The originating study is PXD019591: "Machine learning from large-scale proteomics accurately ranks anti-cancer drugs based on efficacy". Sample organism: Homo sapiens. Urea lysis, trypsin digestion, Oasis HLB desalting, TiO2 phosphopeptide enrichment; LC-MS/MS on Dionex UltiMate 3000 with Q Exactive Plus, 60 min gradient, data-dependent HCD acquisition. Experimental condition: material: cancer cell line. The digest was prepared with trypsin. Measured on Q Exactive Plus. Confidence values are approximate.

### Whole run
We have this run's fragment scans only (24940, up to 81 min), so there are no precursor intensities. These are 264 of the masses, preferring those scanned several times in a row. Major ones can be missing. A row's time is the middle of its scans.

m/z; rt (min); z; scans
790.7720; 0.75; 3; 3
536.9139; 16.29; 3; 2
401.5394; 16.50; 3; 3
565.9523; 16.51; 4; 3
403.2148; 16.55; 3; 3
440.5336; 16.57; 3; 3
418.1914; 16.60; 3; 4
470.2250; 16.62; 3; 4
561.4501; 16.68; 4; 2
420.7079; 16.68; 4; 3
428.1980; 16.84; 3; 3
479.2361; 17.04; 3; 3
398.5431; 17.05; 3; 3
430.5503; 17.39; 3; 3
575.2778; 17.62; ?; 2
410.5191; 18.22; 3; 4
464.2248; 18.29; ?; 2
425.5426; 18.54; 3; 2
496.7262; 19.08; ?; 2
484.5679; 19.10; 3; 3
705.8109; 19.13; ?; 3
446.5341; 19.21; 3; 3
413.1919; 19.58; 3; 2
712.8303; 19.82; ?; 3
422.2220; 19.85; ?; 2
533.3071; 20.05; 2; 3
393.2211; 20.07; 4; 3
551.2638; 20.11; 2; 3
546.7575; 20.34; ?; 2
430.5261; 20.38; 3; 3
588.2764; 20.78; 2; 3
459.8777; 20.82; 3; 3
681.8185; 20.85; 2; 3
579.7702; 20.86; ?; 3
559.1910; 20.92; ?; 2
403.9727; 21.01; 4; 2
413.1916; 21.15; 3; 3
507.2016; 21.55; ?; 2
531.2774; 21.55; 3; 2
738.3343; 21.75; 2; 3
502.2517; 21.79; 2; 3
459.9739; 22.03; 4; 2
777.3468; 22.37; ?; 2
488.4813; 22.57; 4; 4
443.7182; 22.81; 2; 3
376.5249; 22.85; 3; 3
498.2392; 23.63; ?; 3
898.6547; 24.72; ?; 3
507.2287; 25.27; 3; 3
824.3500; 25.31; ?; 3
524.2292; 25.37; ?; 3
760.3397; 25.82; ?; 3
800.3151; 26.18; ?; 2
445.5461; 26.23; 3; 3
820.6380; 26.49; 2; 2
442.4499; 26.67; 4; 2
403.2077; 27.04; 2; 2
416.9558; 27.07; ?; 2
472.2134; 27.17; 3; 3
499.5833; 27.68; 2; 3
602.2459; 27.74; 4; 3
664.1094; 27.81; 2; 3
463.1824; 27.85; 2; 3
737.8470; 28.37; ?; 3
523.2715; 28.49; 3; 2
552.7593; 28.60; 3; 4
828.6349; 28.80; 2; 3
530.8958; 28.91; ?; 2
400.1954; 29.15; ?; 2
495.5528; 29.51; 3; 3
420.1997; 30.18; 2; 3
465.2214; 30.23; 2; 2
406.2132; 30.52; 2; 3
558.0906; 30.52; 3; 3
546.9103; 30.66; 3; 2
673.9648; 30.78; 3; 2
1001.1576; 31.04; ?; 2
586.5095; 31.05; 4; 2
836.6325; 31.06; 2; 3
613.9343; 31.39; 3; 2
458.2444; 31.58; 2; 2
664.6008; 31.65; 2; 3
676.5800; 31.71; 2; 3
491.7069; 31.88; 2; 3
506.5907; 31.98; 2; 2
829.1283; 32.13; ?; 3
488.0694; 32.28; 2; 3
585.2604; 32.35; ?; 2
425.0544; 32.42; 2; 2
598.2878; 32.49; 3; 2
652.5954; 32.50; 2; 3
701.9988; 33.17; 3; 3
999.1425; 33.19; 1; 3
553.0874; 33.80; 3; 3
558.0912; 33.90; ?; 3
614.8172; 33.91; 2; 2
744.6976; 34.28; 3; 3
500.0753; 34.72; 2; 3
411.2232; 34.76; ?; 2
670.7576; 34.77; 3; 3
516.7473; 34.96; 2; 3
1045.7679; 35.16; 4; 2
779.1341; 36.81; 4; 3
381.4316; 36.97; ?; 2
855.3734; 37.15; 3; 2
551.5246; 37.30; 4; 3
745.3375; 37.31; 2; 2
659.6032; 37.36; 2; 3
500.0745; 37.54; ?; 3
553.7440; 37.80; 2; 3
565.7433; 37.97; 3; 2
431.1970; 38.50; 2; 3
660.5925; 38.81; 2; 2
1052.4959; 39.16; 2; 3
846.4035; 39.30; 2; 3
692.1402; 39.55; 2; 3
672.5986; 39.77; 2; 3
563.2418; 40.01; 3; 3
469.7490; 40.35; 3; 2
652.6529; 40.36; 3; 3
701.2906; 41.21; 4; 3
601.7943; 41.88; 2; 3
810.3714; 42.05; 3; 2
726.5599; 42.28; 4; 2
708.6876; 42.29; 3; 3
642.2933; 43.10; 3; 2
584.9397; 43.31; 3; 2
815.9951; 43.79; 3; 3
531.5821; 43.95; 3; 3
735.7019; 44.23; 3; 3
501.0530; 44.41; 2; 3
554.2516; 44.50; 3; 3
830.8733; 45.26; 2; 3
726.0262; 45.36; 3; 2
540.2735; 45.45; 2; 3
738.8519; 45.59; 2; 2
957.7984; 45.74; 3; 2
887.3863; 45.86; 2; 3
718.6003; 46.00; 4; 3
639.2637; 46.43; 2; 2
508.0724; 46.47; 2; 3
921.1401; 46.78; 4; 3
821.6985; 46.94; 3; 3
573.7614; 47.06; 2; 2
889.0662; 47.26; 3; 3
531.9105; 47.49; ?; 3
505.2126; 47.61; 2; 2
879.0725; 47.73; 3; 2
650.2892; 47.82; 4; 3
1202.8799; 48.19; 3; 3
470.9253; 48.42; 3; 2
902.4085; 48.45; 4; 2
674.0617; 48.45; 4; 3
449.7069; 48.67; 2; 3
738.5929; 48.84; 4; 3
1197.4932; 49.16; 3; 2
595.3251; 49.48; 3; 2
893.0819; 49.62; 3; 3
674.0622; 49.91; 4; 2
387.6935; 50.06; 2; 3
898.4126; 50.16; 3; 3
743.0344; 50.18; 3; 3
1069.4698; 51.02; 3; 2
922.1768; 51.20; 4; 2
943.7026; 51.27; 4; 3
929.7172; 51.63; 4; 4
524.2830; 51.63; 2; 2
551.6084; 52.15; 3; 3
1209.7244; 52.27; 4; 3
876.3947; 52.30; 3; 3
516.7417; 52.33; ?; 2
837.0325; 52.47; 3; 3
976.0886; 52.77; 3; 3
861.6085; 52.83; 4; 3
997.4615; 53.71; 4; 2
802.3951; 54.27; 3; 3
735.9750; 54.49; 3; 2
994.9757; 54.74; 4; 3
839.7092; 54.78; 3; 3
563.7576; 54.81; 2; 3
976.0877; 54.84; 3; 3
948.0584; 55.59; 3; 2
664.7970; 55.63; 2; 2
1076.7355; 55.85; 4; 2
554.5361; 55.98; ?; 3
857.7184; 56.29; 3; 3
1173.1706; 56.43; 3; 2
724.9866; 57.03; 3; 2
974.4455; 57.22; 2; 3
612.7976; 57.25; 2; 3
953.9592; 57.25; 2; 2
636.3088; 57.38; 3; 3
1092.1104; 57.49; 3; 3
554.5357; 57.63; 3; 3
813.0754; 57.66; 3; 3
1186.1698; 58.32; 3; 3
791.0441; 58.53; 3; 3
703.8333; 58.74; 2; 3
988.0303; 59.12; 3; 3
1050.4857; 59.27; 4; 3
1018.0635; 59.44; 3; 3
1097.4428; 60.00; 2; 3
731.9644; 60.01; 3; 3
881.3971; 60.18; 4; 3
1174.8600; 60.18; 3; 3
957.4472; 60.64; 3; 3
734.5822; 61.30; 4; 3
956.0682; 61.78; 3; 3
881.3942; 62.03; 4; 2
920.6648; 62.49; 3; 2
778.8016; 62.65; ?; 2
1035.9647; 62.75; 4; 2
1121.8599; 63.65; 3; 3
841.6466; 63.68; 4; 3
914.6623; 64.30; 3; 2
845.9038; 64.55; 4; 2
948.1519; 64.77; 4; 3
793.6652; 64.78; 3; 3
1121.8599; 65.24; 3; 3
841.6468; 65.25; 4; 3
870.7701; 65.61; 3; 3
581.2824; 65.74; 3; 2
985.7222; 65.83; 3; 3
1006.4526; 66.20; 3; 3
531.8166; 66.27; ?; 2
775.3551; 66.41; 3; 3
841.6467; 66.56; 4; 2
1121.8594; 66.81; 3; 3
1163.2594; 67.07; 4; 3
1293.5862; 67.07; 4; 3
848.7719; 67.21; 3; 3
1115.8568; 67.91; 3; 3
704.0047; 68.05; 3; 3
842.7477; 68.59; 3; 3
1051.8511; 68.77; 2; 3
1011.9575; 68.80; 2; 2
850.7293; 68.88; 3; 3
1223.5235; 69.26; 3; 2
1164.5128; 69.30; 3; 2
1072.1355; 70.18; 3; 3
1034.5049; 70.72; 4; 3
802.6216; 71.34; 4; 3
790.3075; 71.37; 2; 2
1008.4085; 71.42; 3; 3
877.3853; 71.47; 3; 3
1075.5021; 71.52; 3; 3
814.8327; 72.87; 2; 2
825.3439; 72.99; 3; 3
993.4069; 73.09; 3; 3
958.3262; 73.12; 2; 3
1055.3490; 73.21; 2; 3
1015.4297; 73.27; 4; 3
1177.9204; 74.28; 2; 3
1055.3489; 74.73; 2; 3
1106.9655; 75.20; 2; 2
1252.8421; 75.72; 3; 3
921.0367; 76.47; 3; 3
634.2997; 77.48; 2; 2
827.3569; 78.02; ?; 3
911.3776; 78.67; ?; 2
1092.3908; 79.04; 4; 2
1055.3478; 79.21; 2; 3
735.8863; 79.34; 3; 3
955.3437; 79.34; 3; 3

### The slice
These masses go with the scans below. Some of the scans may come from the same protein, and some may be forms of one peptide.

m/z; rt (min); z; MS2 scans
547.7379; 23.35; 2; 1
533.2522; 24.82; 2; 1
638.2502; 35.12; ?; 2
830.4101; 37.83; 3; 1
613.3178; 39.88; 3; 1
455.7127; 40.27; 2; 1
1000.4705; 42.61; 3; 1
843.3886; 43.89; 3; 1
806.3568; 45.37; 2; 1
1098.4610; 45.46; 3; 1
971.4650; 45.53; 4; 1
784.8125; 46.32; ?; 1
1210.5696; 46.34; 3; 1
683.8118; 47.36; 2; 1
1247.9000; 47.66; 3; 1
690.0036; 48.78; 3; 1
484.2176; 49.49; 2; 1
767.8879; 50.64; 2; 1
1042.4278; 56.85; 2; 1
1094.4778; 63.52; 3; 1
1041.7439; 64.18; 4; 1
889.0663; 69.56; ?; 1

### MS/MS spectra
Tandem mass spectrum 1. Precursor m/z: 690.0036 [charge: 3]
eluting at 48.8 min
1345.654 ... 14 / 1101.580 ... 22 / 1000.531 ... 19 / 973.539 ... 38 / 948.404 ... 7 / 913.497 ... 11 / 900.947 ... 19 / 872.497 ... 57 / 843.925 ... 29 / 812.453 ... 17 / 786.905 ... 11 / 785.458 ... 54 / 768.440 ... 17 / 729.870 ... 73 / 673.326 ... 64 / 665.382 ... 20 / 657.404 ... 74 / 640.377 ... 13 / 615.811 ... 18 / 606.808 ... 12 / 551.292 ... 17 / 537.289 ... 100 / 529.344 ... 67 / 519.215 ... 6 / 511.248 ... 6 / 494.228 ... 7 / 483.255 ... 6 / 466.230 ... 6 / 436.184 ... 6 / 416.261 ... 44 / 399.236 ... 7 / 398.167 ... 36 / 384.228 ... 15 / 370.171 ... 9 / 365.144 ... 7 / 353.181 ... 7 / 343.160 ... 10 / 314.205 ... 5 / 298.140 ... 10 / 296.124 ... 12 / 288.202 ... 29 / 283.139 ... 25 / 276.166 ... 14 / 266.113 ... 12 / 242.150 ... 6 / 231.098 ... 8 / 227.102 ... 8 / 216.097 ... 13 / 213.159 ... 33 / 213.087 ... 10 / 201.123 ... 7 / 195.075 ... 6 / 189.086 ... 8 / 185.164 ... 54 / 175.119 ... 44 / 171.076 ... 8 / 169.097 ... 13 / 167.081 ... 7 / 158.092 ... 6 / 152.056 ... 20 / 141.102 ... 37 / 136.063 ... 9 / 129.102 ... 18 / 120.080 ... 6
Candidate: VLTSS[+79.9663]PEATETSQQLQLR [0.75]; alternatively VLTS[+79.9663]SPEATETSQQLQLR [0.20]; alternatively VLTSSPEAT[+79.9663]ETSQQLQLR [0.05]
Peak annotations under the best match: 158.092 y1-17; 175.119 y1; 185.164 a2; 213.159 b2; 288.202 y2; 298.140 int. PEA; 314.205 b3; 399.236 y3-17; 416.261 y3; 529.344 y4; 640.377 y5-17; 657.404 y5; 768.440 y6-17; 785.458 y6; 872.497 y7; 948.404 b9-18; 973.539 y8

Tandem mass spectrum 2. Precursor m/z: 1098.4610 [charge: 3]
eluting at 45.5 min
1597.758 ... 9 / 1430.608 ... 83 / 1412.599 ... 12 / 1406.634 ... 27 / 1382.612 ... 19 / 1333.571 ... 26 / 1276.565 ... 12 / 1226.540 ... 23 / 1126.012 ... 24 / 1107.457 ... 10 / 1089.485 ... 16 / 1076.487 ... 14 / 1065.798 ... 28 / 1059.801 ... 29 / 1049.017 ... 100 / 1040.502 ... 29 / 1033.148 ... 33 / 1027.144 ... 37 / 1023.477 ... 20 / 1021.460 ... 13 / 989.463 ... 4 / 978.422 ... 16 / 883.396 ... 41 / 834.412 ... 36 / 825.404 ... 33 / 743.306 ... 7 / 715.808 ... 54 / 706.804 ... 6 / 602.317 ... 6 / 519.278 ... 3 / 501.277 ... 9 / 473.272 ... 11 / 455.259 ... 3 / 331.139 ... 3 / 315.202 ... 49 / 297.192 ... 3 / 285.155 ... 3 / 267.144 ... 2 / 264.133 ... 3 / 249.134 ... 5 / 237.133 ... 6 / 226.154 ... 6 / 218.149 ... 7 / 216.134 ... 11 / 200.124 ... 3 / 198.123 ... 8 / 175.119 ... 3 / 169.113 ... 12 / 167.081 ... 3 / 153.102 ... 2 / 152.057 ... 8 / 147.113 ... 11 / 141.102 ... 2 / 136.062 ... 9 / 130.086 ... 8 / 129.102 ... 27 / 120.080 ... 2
Candidate: KSS[+79.9663]FNVSDVARPEAAGS[+79.9663]PPEEGGC[+57.0215]TEGTPAK as its M+1 isotope [0.70]; alternatively KS[+79.9663]SFNVSDVARPEAAGS[+79.9663]PPEEGGC[+57.0215]TEGTPAK as its M+1 isotope [0.10]
Peak annotations under the best match: 120.080 immonium F; 129.102 y1-18; 130.086 y1-17; 147.113 y1; 198.123 b2-18; 216.134 b2; 218.149 y2; 285.155 b3-98; 297.192 y3-18; 315.202 y3; 455.259 y5-18; 473.272 y5; 602.317 y6; 706.804 y14-17^2+; 743.306 b6; 883.396 b17-98^2+; 1226.540 y25-98^2+; 1406.634 y28-98^2+; 1412.599 y14-17

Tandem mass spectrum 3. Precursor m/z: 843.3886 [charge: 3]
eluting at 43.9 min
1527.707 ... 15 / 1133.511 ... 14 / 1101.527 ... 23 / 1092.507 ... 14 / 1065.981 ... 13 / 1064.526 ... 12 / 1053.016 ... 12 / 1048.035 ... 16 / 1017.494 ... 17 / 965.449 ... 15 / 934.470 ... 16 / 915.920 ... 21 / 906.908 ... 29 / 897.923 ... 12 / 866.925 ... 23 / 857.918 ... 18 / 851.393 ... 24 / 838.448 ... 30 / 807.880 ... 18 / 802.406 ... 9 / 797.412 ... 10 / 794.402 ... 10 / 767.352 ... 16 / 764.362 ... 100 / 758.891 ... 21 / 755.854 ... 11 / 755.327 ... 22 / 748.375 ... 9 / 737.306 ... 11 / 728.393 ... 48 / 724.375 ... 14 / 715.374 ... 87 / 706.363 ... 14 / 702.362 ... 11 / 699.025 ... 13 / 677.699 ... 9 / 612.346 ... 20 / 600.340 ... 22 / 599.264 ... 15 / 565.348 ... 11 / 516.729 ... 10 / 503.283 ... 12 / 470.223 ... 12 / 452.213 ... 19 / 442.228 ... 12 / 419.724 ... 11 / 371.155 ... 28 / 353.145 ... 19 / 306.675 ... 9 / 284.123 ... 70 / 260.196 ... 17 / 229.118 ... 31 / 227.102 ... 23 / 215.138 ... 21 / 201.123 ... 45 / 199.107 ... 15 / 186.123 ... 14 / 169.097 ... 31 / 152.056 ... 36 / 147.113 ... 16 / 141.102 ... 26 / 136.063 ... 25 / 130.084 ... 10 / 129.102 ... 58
Candidate: VEPADSVESSPPSITHS[+79.9663]PQNELK [0.99]
Peak annotations: 129.102 y1-18; 130.084 y1-17; 141.102 int. PA-28; 147.113 y1; 169.097 int. PA; 199.107 int. EP-28; 201.123 a2; 215.138 int. IT; 227.102 int. EP; 229.118 b2; 260.196 y2; 284.123 int. PAD; 371.155 int. PADS; 470.223 int. PADSV; 503.283 y4; 516.729 y8^2+; 599.264 b6; 715.374 y13-98^2+; 728.393 y6; 755.854 y13-17^2+; 758.891 y14-98^2+; 764.362 y13^2+; 767.352 y21^3+; 797.412 y7-98; 802.406 y15-98^2+; 807.880 y14^2+; 851.393 y15^2+; 866.925 y16-98^2+; 906.908 y16-18^2+; 915.920 y16^2+; 934.470 y8-98; 965.449 y17^2+; 1017.494 y19-98^2+; 1053.016 y20-98^2+; 1101.527 y21-98^2+; 1133.511 y9; 1527.707 y13

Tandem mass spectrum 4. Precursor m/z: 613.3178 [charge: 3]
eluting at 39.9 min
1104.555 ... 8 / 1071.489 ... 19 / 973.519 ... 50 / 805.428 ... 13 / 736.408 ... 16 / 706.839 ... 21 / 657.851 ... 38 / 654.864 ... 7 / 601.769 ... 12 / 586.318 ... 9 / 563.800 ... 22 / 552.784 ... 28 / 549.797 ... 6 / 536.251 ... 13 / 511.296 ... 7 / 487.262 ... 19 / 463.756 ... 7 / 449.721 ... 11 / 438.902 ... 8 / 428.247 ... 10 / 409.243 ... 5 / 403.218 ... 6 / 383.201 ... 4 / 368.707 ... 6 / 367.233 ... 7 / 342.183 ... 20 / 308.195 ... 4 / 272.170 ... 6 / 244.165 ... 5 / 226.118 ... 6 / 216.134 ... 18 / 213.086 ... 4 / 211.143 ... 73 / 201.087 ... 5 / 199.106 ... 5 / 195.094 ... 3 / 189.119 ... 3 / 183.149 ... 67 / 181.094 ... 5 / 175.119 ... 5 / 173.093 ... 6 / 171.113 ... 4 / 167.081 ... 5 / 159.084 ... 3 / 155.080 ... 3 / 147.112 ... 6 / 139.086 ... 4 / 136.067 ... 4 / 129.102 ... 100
Candidate: SKPIPIMPAS[+79.9663]PQKGHAV [0.99]
Peak annotations: 171.113 y2-18; 183.149 int. PI-28; 189.119 y2; 199.106 b2-17; 211.143 int. PI; 216.134 b2; 226.118 int. PQ; 308.195 int. PIP; 342.183 int. PIM; 368.707 y7^2+; 383.201 y4; 403.218 y8-98^2+; 409.243 b4-17; 487.262 y10-98^2+; 511.296 y5; 536.251 y10^2+; 552.784 y11-98^2+; 601.769 y11^2+; 657.851 y13-98^2+; 706.839 y13^2+; 736.408 y7; 805.428 y8-98; 973.519 y10-98; 1071.489 y10; 1104.555 y11-98

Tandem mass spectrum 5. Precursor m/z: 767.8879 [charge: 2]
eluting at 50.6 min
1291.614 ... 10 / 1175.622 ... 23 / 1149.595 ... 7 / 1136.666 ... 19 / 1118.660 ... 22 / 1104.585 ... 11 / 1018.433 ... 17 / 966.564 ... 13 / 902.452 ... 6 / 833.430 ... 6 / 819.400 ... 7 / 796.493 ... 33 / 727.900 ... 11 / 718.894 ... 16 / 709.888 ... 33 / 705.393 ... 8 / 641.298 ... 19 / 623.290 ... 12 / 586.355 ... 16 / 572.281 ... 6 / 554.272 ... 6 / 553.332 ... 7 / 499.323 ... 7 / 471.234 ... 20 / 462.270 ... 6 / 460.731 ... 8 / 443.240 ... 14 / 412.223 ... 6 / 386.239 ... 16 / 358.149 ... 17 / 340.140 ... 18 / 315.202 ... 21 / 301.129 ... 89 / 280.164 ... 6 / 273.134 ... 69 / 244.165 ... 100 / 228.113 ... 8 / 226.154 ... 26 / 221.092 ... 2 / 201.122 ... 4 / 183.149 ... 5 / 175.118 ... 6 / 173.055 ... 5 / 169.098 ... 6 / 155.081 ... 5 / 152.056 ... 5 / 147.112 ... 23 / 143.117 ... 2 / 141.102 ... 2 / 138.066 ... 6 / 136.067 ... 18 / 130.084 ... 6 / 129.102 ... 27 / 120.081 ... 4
Candidate: HYGITS[+79.9663]PISLAAPK [0.99]
Peak annotations: 129.102 y1-18; 130.084 y1-17; 141.102 int. AP-28; 147.112 y1; 169.098 int. AP; 201.122 int. IS; 221.092 int. YG; 226.154 y2-18; 244.165 y2; 273.134 a2; 301.129 b2; 315.202 y3; 340.140 b3-18; 358.149 b3; 386.239 y4; 443.240 a4; 471.234 b4; 499.323 y5; 553.332 int. PISLAA; 554.272 b5-18; 572.281 b5; 586.355 y6; 641.298 b6-98; 718.894 precursor-98^2+; 796.493 y8; 966.564 y10-98; 1018.433 b9-18; 1136.666 y12-98; 1291.614 b12

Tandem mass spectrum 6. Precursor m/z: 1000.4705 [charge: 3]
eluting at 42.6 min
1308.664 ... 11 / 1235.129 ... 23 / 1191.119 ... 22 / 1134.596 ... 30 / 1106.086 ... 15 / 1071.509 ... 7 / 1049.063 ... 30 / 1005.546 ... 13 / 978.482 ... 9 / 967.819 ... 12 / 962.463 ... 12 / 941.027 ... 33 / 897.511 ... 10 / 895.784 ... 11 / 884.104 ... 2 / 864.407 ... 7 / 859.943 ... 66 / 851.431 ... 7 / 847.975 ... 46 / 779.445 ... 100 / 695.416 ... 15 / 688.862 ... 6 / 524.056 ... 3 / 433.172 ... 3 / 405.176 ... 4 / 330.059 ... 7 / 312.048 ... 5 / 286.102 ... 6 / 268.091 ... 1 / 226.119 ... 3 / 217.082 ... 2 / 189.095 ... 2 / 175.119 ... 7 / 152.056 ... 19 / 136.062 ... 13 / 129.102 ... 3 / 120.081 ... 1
Candidate: SES[+79.9663]FSNGNSESVHPALQRPAEPQVPVR [0.90]; alternatively S[+79.9663]ESFSNGNSESVHPALQRPAEPQVPVR [0.10]
Peak annotations under the best match: 120.081 immonium F; 175.119 y1; 217.082 b2; 226.119 int. PQ; 286.102 b3-98; 433.172 b4-98; 695.416 y6; 779.445 y14^2+; 847.975 y15^2+; 897.511 y16^2+; 941.027 y17^2+; 967.819 precursor-98^3+; 1005.546 y18^2+; 1049.063 y19^2+; 1106.086 y20^2+; 1134.596 y21^2+; 1235.129 y23^2+; 1308.664 y24^2+

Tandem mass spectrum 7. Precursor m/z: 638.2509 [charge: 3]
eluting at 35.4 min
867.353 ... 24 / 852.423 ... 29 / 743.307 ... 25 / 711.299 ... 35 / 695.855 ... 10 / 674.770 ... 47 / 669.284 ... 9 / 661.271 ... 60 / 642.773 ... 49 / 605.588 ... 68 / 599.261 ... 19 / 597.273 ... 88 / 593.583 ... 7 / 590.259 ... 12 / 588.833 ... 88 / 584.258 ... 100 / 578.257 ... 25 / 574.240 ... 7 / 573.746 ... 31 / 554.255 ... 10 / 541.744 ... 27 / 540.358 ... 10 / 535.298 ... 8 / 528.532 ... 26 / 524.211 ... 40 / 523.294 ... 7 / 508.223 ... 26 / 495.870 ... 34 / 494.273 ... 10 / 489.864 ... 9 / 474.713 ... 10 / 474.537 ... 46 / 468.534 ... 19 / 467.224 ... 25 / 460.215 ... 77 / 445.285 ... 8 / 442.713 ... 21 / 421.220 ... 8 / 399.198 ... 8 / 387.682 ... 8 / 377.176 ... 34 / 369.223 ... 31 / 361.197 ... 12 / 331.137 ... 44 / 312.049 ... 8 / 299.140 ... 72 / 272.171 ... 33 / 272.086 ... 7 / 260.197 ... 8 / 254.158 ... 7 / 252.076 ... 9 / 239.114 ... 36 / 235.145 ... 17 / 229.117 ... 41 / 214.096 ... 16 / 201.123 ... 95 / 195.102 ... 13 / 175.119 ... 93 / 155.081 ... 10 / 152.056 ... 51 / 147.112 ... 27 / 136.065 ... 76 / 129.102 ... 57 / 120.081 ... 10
Candidate: DLTHSDS[+79.9663]ESSLHM[+15.9949]SDR [0.65]; alternatively DLTHSDSES[+79.9663]SLHM[+15.9949]SDR [0.20]; alternatively DLTHSDSESS[+79.9663]LHM[+15.9949]SDR [0.10]
Peak annotations under the best match: 175.119 y1; 201.123 a2; 229.117 b2; 299.140 y5-64^2+; 331.137 y5^2+; 377.176 y3; 387.682 y6^2+; 442.713 y8-64^2+; 460.215 y4-64; 467.224 b4; 474.713 y8^2+; 524.211 y4; 528.532 y13^3+; 554.255 b5; 573.746 y10-98^2+; 597.273 y5-64; 605.588 precursor-98^3+; 661.271 y5; 669.284 b6; 674.770 y12-98^2+; 743.307 y13-98^2+; 867.353 b8-98

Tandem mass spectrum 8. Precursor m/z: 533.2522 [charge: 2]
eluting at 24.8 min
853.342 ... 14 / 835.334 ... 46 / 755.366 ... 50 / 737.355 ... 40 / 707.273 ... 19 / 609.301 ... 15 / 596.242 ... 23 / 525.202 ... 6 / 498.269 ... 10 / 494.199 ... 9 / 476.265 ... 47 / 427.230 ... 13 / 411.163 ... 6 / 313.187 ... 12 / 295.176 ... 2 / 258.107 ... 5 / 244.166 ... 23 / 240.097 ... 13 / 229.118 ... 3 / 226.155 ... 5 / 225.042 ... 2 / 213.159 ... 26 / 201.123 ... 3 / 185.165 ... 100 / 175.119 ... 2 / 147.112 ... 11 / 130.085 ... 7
Candidate: LVEQANS[+79.9663]PK [0.99]
Peak annotations: 130.085 y1-17; 147.112 y1; 185.165 a2; 201.123 int. VE-28; 213.159 b2; 226.155 y2-18; 229.118 int. VE; 240.097 int. EQ-18; 244.166 y2; 258.107 int. EQ; 313.187 y3-98; 411.163 y3; 427.230 y4-98; 498.269 y5-98; 525.202 y4; 596.242 y5; 707.273 y6-17; 755.366 y7-98; 835.334 y7-18; 853.342 y7

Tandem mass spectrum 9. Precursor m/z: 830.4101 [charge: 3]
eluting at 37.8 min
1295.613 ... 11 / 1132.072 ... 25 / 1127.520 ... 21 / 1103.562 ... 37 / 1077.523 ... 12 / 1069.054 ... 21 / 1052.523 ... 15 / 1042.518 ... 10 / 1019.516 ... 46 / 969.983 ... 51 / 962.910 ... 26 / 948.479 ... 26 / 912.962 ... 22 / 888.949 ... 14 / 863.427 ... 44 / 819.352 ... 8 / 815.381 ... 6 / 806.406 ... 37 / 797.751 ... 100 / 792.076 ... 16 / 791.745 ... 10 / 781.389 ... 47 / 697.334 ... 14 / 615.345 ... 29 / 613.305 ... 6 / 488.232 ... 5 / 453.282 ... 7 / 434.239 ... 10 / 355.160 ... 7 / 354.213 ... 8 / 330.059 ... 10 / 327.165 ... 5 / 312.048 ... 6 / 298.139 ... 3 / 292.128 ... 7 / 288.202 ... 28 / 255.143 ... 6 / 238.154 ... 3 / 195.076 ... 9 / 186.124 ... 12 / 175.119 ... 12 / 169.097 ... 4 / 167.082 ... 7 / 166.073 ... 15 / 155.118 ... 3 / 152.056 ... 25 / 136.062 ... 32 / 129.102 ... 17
Candidate: KGS[+79.9663]VVNVNPTNTRPQSDTPEIR [0.99]
Peak annotations: 169.097 b2-17; 175.119 y1; 186.124 b2; 255.143 b3-98; 288.202 y2; 354.213 b4-98; 453.282 b5-98; 488.232 b9^2+; 615.345 y5; 797.751 precursor-98^3+; 806.406 y14^2+; 863.427 y15^2+; 888.949 b17-98^2+; 912.962 y16^2+; 969.983 y17^2+; 1019.516 y18^2+; 1042.518 y9; 1052.523 b20-98^2+; 1069.054 y19^2+; 1103.562 y20-98^2+; 1132.072 y21-98^2+

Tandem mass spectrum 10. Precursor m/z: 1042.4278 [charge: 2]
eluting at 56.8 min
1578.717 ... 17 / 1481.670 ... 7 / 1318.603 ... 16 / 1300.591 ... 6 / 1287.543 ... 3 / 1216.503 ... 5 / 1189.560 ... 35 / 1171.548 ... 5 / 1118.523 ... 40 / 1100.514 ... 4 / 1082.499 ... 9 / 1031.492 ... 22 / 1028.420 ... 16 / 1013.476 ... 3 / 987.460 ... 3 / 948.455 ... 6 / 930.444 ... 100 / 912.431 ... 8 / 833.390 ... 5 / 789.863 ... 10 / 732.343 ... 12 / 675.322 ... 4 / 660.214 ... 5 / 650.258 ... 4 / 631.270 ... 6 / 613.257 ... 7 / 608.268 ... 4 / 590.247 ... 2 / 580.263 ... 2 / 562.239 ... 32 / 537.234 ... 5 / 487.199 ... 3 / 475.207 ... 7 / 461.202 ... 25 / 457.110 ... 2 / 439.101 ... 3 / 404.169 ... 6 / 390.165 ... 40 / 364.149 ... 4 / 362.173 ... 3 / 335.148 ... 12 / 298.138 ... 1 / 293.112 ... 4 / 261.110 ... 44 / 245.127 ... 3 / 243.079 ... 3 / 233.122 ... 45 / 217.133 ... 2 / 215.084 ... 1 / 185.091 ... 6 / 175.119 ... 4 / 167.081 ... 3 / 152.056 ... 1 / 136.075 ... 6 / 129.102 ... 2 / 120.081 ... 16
Candidate: EMFPYEASTPTGISAS[+79.9663]C[+57.0215]R [0.98]
Peak annotations: 120.081 immonium F; 136.075 immonium Y; 175.119 y1; 217.133 int. FP-28; 243.079 b2-18; 245.127 int. FP; 293.112 int. YE; 335.148 y2; 364.149 int. YEA; 390.165 int. PYE; 404.169 y3-98; 461.202 int. PYEA; 475.207 y4-98; 487.199 b4-18; 537.234 int. FPYE; 562.239 y5-98; 650.258 b5-18; 660.214 y5; 675.322 y6-98; 732.343 y7-98; 789.863 y15-98^2+; 833.390 y8-98; 930.444 y9-98; 1028.420 y9; 1031.492 y10-98; 1118.523 y11-98; 1189.560 y12-98; 1216.503 y11; 1287.543 y12; 1318.603 y13-98; 1481.670 y14-98; 1578.717 y15-98

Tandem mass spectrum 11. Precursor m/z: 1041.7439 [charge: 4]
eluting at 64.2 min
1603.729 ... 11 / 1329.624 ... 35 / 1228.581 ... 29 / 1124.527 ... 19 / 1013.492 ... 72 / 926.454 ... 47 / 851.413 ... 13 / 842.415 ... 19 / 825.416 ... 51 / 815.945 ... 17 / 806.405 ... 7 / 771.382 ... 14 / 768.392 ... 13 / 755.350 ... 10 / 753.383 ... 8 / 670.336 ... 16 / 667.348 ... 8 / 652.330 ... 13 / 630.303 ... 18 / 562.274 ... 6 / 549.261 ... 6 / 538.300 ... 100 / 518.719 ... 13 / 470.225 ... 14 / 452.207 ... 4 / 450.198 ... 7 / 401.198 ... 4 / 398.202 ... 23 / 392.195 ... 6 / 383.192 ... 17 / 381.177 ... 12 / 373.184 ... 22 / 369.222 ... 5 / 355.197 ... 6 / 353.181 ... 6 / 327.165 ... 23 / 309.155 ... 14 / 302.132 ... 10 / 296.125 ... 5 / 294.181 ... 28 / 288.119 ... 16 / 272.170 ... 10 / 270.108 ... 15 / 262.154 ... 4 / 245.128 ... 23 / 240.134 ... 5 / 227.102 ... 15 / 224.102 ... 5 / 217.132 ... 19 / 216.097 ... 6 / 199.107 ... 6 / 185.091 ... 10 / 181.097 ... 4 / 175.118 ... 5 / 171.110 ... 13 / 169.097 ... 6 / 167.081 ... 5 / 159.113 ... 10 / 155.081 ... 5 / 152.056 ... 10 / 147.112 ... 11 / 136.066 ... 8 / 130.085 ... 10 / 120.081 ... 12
Candidate: EASLSSLTAPTQAPMSNS[+79.9663]PSKPSLPFQTSQSTGTEPFFK [0.45]; alternatively EASLSSLTAPTQAPMS[+79.9663]NSPSKPSLPFQTSQSTGTEPFFK [0.10]; alternatively EASLSSLTAPTQAPMSNSPS[+79.9663]KPSLPFQTSQSTGTEPFFK [0.10]; alternatively EASLSSLTAPT[+79.9663]QAPMSNSPSKPSLPFQTSQSTGTEPFFK [0.05]
Peak annotations under the best match: 120.081 immonium F; 130.085 y1-17; 147.112 y1; 167.081 int. PS-18; 169.097 int. AP; 181.097 int. PT-18; 185.091 int. PS; 199.107 int. PT; 216.097 int. SQ; 217.132 int. PF-28; 227.102 int. EP; 245.128 int. PF; 270.108 b3-18; 288.119 b3; 294.181 y2; 309.155 int. PTQ-18; 327.165 int. PTQ; 373.184 int. PFQ; 383.192 b4-18; 392.195 int. PFF; 398.202 int. APTQ; 401.198 b4; 470.225 b5-18; 538.300 y4; 562.274 y10-18^2+; 667.348 y5; 670.336 b7-18; 768.392 y6; 771.382 b8-18; 825.416 y7; 842.415 b9-18; 851.413 y15^2+; 926.454 y8; 1013.492 y9; 1124.527 y10-17; 1228.581 y11; 1329.624 y12

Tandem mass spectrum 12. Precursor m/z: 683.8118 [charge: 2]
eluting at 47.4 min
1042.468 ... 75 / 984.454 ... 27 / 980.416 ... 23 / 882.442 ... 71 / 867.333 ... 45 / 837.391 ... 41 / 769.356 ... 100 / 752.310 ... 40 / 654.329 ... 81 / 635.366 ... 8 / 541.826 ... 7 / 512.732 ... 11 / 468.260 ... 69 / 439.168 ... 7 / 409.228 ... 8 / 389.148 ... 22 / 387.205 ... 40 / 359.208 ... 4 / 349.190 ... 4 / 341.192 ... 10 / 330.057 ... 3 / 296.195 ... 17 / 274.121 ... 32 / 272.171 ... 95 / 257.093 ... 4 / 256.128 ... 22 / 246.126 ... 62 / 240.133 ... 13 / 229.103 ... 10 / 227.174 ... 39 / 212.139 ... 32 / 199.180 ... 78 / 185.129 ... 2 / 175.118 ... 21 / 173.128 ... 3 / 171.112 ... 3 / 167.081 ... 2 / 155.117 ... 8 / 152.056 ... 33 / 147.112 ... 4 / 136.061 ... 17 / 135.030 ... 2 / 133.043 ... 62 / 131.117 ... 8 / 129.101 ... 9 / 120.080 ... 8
Candidate: LLC[+57.0215]LDGQQS[+79.9663]PR [0.99]
Peak annotations: 133.043 immonium C(cam); 175.118 y1; 199.180 a2; 227.174 b2; 246.126 int. LC[+57.0215]-28; 272.171 y2; 274.121 int. LC[+57.0215]; 341.192 y3-98; 359.208 a3; 387.205 b3; 389.148 int. C[+57.0215]LD; 439.168 y3; 654.329 b6-18; 752.310 y6; 769.356 y7-98; 867.333 y7; 882.442 y8-98; 980.416 y8; 1042.468 y9-98

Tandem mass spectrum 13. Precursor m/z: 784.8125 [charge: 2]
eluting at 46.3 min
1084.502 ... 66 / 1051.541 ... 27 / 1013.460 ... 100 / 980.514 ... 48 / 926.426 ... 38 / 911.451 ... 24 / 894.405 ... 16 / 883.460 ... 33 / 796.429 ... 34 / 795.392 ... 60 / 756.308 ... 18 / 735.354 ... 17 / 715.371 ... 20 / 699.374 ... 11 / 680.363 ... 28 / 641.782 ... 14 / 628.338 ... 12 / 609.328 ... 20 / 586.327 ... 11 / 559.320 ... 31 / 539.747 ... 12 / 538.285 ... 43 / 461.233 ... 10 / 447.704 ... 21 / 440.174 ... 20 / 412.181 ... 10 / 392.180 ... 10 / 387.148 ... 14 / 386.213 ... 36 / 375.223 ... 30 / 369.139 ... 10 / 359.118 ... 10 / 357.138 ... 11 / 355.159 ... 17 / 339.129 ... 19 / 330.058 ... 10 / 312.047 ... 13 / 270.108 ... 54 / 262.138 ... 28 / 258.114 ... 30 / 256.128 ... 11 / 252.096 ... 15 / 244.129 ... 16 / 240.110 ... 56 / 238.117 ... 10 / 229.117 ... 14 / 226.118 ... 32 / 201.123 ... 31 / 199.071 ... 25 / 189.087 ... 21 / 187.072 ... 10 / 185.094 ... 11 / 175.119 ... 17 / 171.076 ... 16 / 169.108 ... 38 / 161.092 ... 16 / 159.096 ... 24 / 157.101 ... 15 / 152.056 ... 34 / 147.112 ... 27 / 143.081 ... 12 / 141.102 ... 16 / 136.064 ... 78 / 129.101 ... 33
Candidate: TSS[+79.9663]EASMDAAYLDK [0.90]; alternatively TS[+79.9663]SEASMDAAYLDK [0.05]
Peak annotations under the best match: 129.101 y1-18; 147.112 y1; 161.092 a2; 171.076 b2-18; 189.087 b2; 244.129 y2-18; 262.138 y2; 375.223 y3; 387.148 b4-98; 392.180 int. YLD; 538.285 y4; 609.328 y5; 641.782 y12-98^2+; 680.363 y6; 795.392 y7; 926.426 y8; 1013.460 y9; 1084.502 y10

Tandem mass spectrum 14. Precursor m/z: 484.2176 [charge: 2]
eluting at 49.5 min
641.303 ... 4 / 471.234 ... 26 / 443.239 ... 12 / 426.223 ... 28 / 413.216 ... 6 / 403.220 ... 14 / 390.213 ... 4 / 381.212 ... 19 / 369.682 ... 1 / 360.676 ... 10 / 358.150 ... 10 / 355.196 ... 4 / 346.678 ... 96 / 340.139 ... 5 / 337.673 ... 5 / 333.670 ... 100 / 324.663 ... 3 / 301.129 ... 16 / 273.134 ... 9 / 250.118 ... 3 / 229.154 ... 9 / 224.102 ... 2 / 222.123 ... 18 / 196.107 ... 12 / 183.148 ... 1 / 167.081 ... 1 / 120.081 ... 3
Relative to scan 5, the neutral mass is about 567.34 Da lighter. Recurring here: that scan's b2, b3 and b4. Moved by the same mass: that scan's y8 to 229.154 (y2 here).
Candidate: HYGITS[+79.9663]PI [0.90]; alternatively HYGIT[+79.9663]SPI [0.05]
Peak annotations under the best match: 229.154 y2; 273.134 a2; 301.129 b2; 340.139 b3-18; 358.150 b3; 369.682 b7-98^2+; 443.239 a4; 471.234 b4; 641.303 b6-98

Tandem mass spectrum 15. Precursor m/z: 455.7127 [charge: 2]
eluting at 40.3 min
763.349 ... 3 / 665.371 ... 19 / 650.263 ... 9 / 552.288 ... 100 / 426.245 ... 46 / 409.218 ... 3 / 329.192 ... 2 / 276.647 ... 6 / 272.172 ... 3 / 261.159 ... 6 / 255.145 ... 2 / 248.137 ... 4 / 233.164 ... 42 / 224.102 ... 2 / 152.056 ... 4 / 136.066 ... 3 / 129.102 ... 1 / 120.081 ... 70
Candidate: FLGS[+79.9663]PGPR [0.99]
Peak annotations: 120.081 immonium F; 233.164 a2; 248.137 y5-98^2+; 255.145 y2-17; 261.159 b2; 272.172 y2; 276.647 y6-98^2+; 329.192 y3; 409.218 y4-17; 426.245 y4; 552.288 y6-98; 650.263 y6; 665.371 y7-98; 763.349 y7

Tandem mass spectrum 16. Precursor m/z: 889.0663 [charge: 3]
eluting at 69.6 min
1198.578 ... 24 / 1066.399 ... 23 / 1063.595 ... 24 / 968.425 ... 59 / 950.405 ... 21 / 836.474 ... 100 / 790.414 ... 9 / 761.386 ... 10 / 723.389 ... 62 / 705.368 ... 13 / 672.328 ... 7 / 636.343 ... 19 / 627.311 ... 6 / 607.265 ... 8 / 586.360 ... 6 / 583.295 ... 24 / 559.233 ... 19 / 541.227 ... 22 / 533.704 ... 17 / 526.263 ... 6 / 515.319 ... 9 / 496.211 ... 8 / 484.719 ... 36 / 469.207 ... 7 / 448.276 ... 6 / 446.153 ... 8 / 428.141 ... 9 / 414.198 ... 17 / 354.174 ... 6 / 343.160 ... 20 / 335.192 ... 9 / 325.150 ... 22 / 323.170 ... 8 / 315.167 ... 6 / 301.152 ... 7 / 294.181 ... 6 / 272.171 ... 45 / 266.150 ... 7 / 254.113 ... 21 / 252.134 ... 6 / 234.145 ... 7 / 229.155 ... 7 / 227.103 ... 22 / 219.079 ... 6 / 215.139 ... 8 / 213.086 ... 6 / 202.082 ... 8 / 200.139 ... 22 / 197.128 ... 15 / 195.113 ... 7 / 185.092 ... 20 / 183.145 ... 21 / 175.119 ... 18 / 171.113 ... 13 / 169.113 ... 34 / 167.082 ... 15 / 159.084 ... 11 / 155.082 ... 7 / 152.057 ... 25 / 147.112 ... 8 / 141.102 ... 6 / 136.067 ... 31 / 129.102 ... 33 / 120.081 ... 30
Candidate: EDSNILS[+79.9663]FDSDGNQNILSSTLTSK [0.50]; alternatively EDSNILSFDS[+79.9663]DGNQNILSSTLTSK [0.40]
Peak annotations under the best match: 120.081 immonium F; 129.102 y1-18; 147.112 y1; 234.145 y2; 315.167 int. SNI; 335.192 y3; 428.141 b4-18; 446.153 b4; 448.276 y4; 541.227 b5-18; 559.233 b5; 672.328 b6; 705.368 y7-18; 723.389 y7; 836.474 y8; 1063.595 y10

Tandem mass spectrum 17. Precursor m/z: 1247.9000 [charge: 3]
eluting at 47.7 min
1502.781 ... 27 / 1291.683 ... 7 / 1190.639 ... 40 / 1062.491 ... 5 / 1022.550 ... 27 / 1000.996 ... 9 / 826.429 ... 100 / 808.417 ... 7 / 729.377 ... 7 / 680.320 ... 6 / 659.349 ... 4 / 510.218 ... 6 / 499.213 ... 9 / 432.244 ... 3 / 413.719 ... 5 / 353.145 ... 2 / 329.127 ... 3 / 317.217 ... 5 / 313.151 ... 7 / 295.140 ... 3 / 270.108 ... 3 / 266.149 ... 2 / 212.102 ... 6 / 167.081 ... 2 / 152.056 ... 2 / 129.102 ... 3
Candidate: MSQPGS[+79.9663]PS[+79.9663]PKTPTPSTPGDTQPNTPAPVPPAEDGIK [0.15]; alternatively MSQPGS[+79.9663]PSPKTPT[+79.9663]PSTPGDTQPNTPAPVPPAEDGIK [0.10]; alternatively MSQPGS[+79.9663]PSPKT[+79.9663]PTPSTPGDTQPNTPAPVPPAEDGIK [0.05]; alternatively MSQPGSPS[+79.9663]PKTPT[+79.9663]PSTPGDTQPNTPAPVPPAEDGIK [0.05]
Peak annotations under the best match: 129.102 y1-18; 212.102 int. PN; 266.149 int. PAP; 270.108 int. PGD; 295.140 int. SQP-18; 313.151 int. SQP; 317.217 y3; 329.127 b3-18; 413.719 y8^2+; 432.244 y4; 499.213 int. PGDTQ; 510.218 int. PPAED; 729.377 y7; 808.417 y8-18; 826.429 y8; 1000.996 y20^2+; 1022.550 y10; 1190.639 y12; 1291.683 y13; 1502.781 y15

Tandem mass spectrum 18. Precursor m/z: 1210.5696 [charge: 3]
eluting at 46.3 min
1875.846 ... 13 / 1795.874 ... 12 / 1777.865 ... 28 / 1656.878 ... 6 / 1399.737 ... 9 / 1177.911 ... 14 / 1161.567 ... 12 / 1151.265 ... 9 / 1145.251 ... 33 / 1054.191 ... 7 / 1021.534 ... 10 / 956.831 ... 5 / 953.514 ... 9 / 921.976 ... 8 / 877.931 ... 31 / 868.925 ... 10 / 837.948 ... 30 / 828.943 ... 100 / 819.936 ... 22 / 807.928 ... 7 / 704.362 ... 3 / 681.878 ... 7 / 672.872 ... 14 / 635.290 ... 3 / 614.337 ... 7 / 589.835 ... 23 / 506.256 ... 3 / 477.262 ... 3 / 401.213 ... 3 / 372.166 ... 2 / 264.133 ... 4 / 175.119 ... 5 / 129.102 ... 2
Candidate: WGQPPS[+79.9663]PTPVPRPPDADPNTPS[+79.9663]PKPLEGRPER [0.30]; alternatively WGQPPS[+79.9663]PTPVPRPPDADPNT[+79.9663]PSPKPLEGRPER [0.25]; alternatively WGQPPSPT[+79.9663]PVPRPPDADPNTPS[+79.9663]PKPLEGRPER [0.15]; alternatively WGQPPSPT[+79.9663]PVPRPPDADPNT[+79.9663]PSPKPLEGRPER [0.15]
Peak annotations under the best match: 175.119 y1; 372.166 b3; 401.213 y3; 477.262 y8^2+; 589.835 y10^2+; 614.337 y5; 635.290 b6-98; 672.872 y12-98^2+; 828.943 y15-98^2+; 868.925 y15-18^2+; 877.931 y15^2+; 921.976 y17-98^2+; 953.514 y8; 1177.911 precursor-98^3+; 1656.878 y15-98; 1777.865 b17-98; 1875.846 b17

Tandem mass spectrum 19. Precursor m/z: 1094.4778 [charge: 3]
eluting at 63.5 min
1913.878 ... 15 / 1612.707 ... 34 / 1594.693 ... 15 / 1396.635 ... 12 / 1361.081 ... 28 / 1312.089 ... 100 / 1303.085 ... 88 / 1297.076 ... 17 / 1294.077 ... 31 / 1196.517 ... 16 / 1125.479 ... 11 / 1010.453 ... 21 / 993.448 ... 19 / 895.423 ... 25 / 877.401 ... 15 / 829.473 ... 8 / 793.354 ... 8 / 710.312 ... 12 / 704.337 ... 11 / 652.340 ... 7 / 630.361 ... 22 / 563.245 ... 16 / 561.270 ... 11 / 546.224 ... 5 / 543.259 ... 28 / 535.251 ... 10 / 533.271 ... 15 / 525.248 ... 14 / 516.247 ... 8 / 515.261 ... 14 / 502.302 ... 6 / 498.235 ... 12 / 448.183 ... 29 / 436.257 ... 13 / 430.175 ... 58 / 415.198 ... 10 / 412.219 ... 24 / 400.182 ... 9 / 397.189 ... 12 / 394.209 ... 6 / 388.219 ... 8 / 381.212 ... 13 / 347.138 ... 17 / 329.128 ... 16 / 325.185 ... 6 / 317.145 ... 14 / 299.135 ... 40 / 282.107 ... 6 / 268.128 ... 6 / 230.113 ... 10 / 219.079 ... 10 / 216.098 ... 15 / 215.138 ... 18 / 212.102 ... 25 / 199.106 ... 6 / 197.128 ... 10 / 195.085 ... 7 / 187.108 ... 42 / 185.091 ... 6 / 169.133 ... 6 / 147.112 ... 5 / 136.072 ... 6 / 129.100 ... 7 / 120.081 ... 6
Candidate: MSQTLPTSNYFTTVSESLADDSSS[+79.9663]RDSFK [0.45]; alternatively MSQTLPTSNYFTTVSESLADDS[+79.9663]SSRDSFK [0.30]; alternatively MSQTLPTSNYFTTVSESLADDSS[+79.9663]SRDSFK [0.25]
Peak annotations under the best match: 120.081 immonium F; 129.100 y1-18; 147.112 y1; 187.108 int. VS; 197.128 int. TL-18; 199.106 int. PT; 212.102 int. QT-18; 215.138 int. TL; 216.098 int. SQ; 219.079 b2; 230.113 int. QT; 299.135 int. SQT-18; 317.145 int. SQT; 329.128 b3-18; 347.138 b3; 381.212 y3; 400.182 int. PTSN; 430.175 b4-18; 448.183 b4; 533.271 a5; 543.259 b5-18; 561.270 b5; 563.245 y10-98^2+; 652.340 y5; 710.312 int. PTSNYF; 895.423 y8-98; 1010.453 y9-98; 1125.479 y10-98; 1196.517 y11-98; 1312.089 y24-98^2+; 1361.081 y24^2+; 1396.635 y13-98; 1612.707 y15-98; 1913.878 y18-98

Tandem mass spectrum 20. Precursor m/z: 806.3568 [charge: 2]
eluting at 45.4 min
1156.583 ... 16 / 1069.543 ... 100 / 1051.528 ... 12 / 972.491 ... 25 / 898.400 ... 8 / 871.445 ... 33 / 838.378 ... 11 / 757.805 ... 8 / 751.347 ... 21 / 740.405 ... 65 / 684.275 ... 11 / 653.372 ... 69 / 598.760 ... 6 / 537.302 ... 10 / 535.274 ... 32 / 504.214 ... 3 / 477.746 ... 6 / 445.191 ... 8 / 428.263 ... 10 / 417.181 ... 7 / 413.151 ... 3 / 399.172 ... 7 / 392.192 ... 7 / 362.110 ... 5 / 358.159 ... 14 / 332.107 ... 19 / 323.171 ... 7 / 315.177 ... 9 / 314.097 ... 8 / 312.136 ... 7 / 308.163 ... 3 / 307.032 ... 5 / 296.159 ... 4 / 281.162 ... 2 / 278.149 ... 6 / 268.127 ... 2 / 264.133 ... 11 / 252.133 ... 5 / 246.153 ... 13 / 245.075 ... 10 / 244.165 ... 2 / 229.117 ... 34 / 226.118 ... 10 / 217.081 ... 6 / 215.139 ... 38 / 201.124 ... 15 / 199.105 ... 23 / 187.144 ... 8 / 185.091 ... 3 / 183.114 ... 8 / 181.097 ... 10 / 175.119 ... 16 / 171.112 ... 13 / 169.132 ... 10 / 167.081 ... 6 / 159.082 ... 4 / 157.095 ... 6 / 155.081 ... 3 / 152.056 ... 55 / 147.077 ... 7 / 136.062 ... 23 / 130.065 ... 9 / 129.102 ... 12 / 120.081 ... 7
Candidate: IDESPTMSPQLS[+79.9663]AR [0.99]
Peak annotations: 157.095 int. SP-28; 167.081 int. SP-18; 171.112 int. PT-28; 175.119 y1; 181.097 int. PT-18; 185.091 int. SP; 199.105 int. PT; 201.124 a2; 217.081 int. ES; 226.118 int. PQ; 229.117 b2; 245.075 int. DE; 246.153 y2; 314.097 int. DES-18; 315.177 y3-98; 332.107 int. DES; 358.159 b3; 413.151 y3; 417.181 int. SPTM; 428.263 y4-98; 445.191 b4; 535.274 y10-98^2+; 653.372 y6-98; 740.405 y7-98; 751.347 y6; 838.378 y7; 871.445 y8-98; 972.491 y9-98; 1069.543 y10-98; 1156.583 y11-98

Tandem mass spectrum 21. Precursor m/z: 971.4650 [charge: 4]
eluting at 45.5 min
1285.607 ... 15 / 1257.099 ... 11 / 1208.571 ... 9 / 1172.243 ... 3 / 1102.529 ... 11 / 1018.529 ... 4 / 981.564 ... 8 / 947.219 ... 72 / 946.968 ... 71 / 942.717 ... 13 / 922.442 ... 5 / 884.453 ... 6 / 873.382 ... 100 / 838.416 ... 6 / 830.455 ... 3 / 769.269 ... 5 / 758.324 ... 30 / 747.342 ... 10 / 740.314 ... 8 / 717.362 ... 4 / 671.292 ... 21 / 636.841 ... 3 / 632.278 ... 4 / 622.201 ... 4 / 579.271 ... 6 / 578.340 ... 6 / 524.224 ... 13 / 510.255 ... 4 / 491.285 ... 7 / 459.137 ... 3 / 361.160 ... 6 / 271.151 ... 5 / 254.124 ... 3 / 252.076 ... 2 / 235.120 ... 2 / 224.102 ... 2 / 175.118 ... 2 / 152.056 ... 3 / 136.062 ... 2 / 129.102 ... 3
Candidate: NRPPLPAGTNS[+79.9663]KGPPDFSSDEEREPTPVLGSGAAAAGR [0.70]; alternatively NRPPLPAGT[+79.9663]NSKGPPDFSSDEEREPTPVLGSGAAAAGR [0.15]
Peak annotations under the best match: 175.118 y1; 254.124 b2-17; 271.151 b2; 578.340 b5; 636.841 b13-98^2+; 717.362 y9; 884.453 y18^2+; 946.968 precursor-98^4+; 947.219 precursor-98^4+ isotope; 1102.529 y22^2+; 1208.571 y24^2+; 1257.099 y25^2+; 1285.607 y26^2+

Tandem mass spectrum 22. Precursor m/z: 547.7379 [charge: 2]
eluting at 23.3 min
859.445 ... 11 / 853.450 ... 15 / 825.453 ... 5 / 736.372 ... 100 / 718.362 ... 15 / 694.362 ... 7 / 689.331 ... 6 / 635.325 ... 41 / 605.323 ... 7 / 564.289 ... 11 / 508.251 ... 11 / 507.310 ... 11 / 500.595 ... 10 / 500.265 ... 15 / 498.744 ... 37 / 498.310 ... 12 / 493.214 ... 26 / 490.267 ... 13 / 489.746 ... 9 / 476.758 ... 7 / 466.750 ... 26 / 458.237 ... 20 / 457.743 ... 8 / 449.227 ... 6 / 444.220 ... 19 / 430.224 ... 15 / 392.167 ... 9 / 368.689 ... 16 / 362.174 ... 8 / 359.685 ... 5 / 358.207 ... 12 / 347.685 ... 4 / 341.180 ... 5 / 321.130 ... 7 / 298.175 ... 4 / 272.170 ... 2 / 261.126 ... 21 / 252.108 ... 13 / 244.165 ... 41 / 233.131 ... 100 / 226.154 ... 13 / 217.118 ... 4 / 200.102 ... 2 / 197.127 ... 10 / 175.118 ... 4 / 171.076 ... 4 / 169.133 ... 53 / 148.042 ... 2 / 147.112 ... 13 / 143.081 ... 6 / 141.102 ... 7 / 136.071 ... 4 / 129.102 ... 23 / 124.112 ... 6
Candidate: unknown

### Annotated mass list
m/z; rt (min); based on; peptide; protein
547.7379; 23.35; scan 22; unknown; -
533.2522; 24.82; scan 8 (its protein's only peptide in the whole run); LVEQANS[+79.9663]PK; SLU7 (rests on one peptide)
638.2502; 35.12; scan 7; DLTHSDS[+79.9663]ESSLHM[+15.9949]SDR (site uncertain); STIM1
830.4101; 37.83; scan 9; KGS[+79.9663]VVNVNPTNTRPQSDTPEIR; MAP4K4
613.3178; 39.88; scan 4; SKPIPIMPAS[+79.9663]PQKGHAV; DNM1L
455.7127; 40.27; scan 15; FLGS[+79.9663]PGPR; OSBPL5
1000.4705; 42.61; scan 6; SES[+79.9663]FSNGNSESVHPALQRPAEPQVPVR (site uncertain); MAP4K4
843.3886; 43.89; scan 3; VEPADSVESSPPSITHS[+79.9663]PQNELK; ZNF800
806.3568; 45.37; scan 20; IDESPTMSPQLS[+79.9663]AR; ABR
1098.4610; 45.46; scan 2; KSS[+79.9663]FNVSDVARPEAAGS[+79.9663]PPEEGGC[+57.0215]TEGTPAK as its M+1 isotope (uncertain); ARHGAP45, if the peptide is right
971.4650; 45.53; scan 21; NRPPLPAGTNS[+79.9663]KGPPDFSSDEEREPTPVLGSGAAAAGR (site uncertain); TMPO
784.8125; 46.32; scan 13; TSS[+79.9663]EASMDAAYLDK (site uncertain); OBI1
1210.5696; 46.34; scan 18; WGQPPS[+79.9663]PTPVPRPPDADPNTPS[+79.9663]PKPLEGRPER (site uncertain); CHD4
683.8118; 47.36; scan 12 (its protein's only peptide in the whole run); LLC[+57.0215]LDGQQS[+79.9663]PR; NXF3 (rests on one peptide)
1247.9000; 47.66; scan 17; MSQPGS[+79.9663]PS[+79.9663]PKTPTPSTPGDTQPNTPAPVPPAEDGIK (only a guess); CHD4, if the peptide is right
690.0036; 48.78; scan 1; VLTSS[+79.9663]PEATETSQQLQLR (site uncertain); NFATC2IP
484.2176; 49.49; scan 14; HYGITS[+79.9663]PI (site uncertain); PAPOLA (or a close relative)
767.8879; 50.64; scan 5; HYGITS[+79.9663]PISLAAPK; PAPOLA
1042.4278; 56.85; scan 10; EMFPYEASTPTGISAS[+79.9663]C[+57.0215]R; TMPO
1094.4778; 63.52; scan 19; MSQTLPTSNYFTTVSESLADDSSS[+79.9663]RDSFK (site uncertain); KDM3B
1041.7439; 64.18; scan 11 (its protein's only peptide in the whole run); EASLSSLTAPTQAPMSNS[+79.9663]PSKPSLPFQTSQSTGTEPFFK (only a guess); POLH, if the peptide is right (rests on one peptide)
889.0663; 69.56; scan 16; EDSNILS[+79.9663]FDSDGNQNILSSTLTSK (site uncertain); BLTP3B

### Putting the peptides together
- Scans 5 and 14: 2 peptides of Poly(A) polymerase alpha (PAPOLA, P51003). These scans cover residues 19-32 of its 745 residues. 1 of the peptides could also come from a close relative.
- Scans 6 and 9: 2 peptides of Mitogen-activated protein kinase kinase kinase kinase 4 (MAP4K4, O95819). These scans cover residues 600-626 and 898-919 of its 1239 residues.
- Scans 10 and 21: 2 peptides of Lamina-associated polypeptide 2, isoforms beta/gamma (TMPO, P42167). These scans cover residues 49-86 and 347-364 of its 454 residues.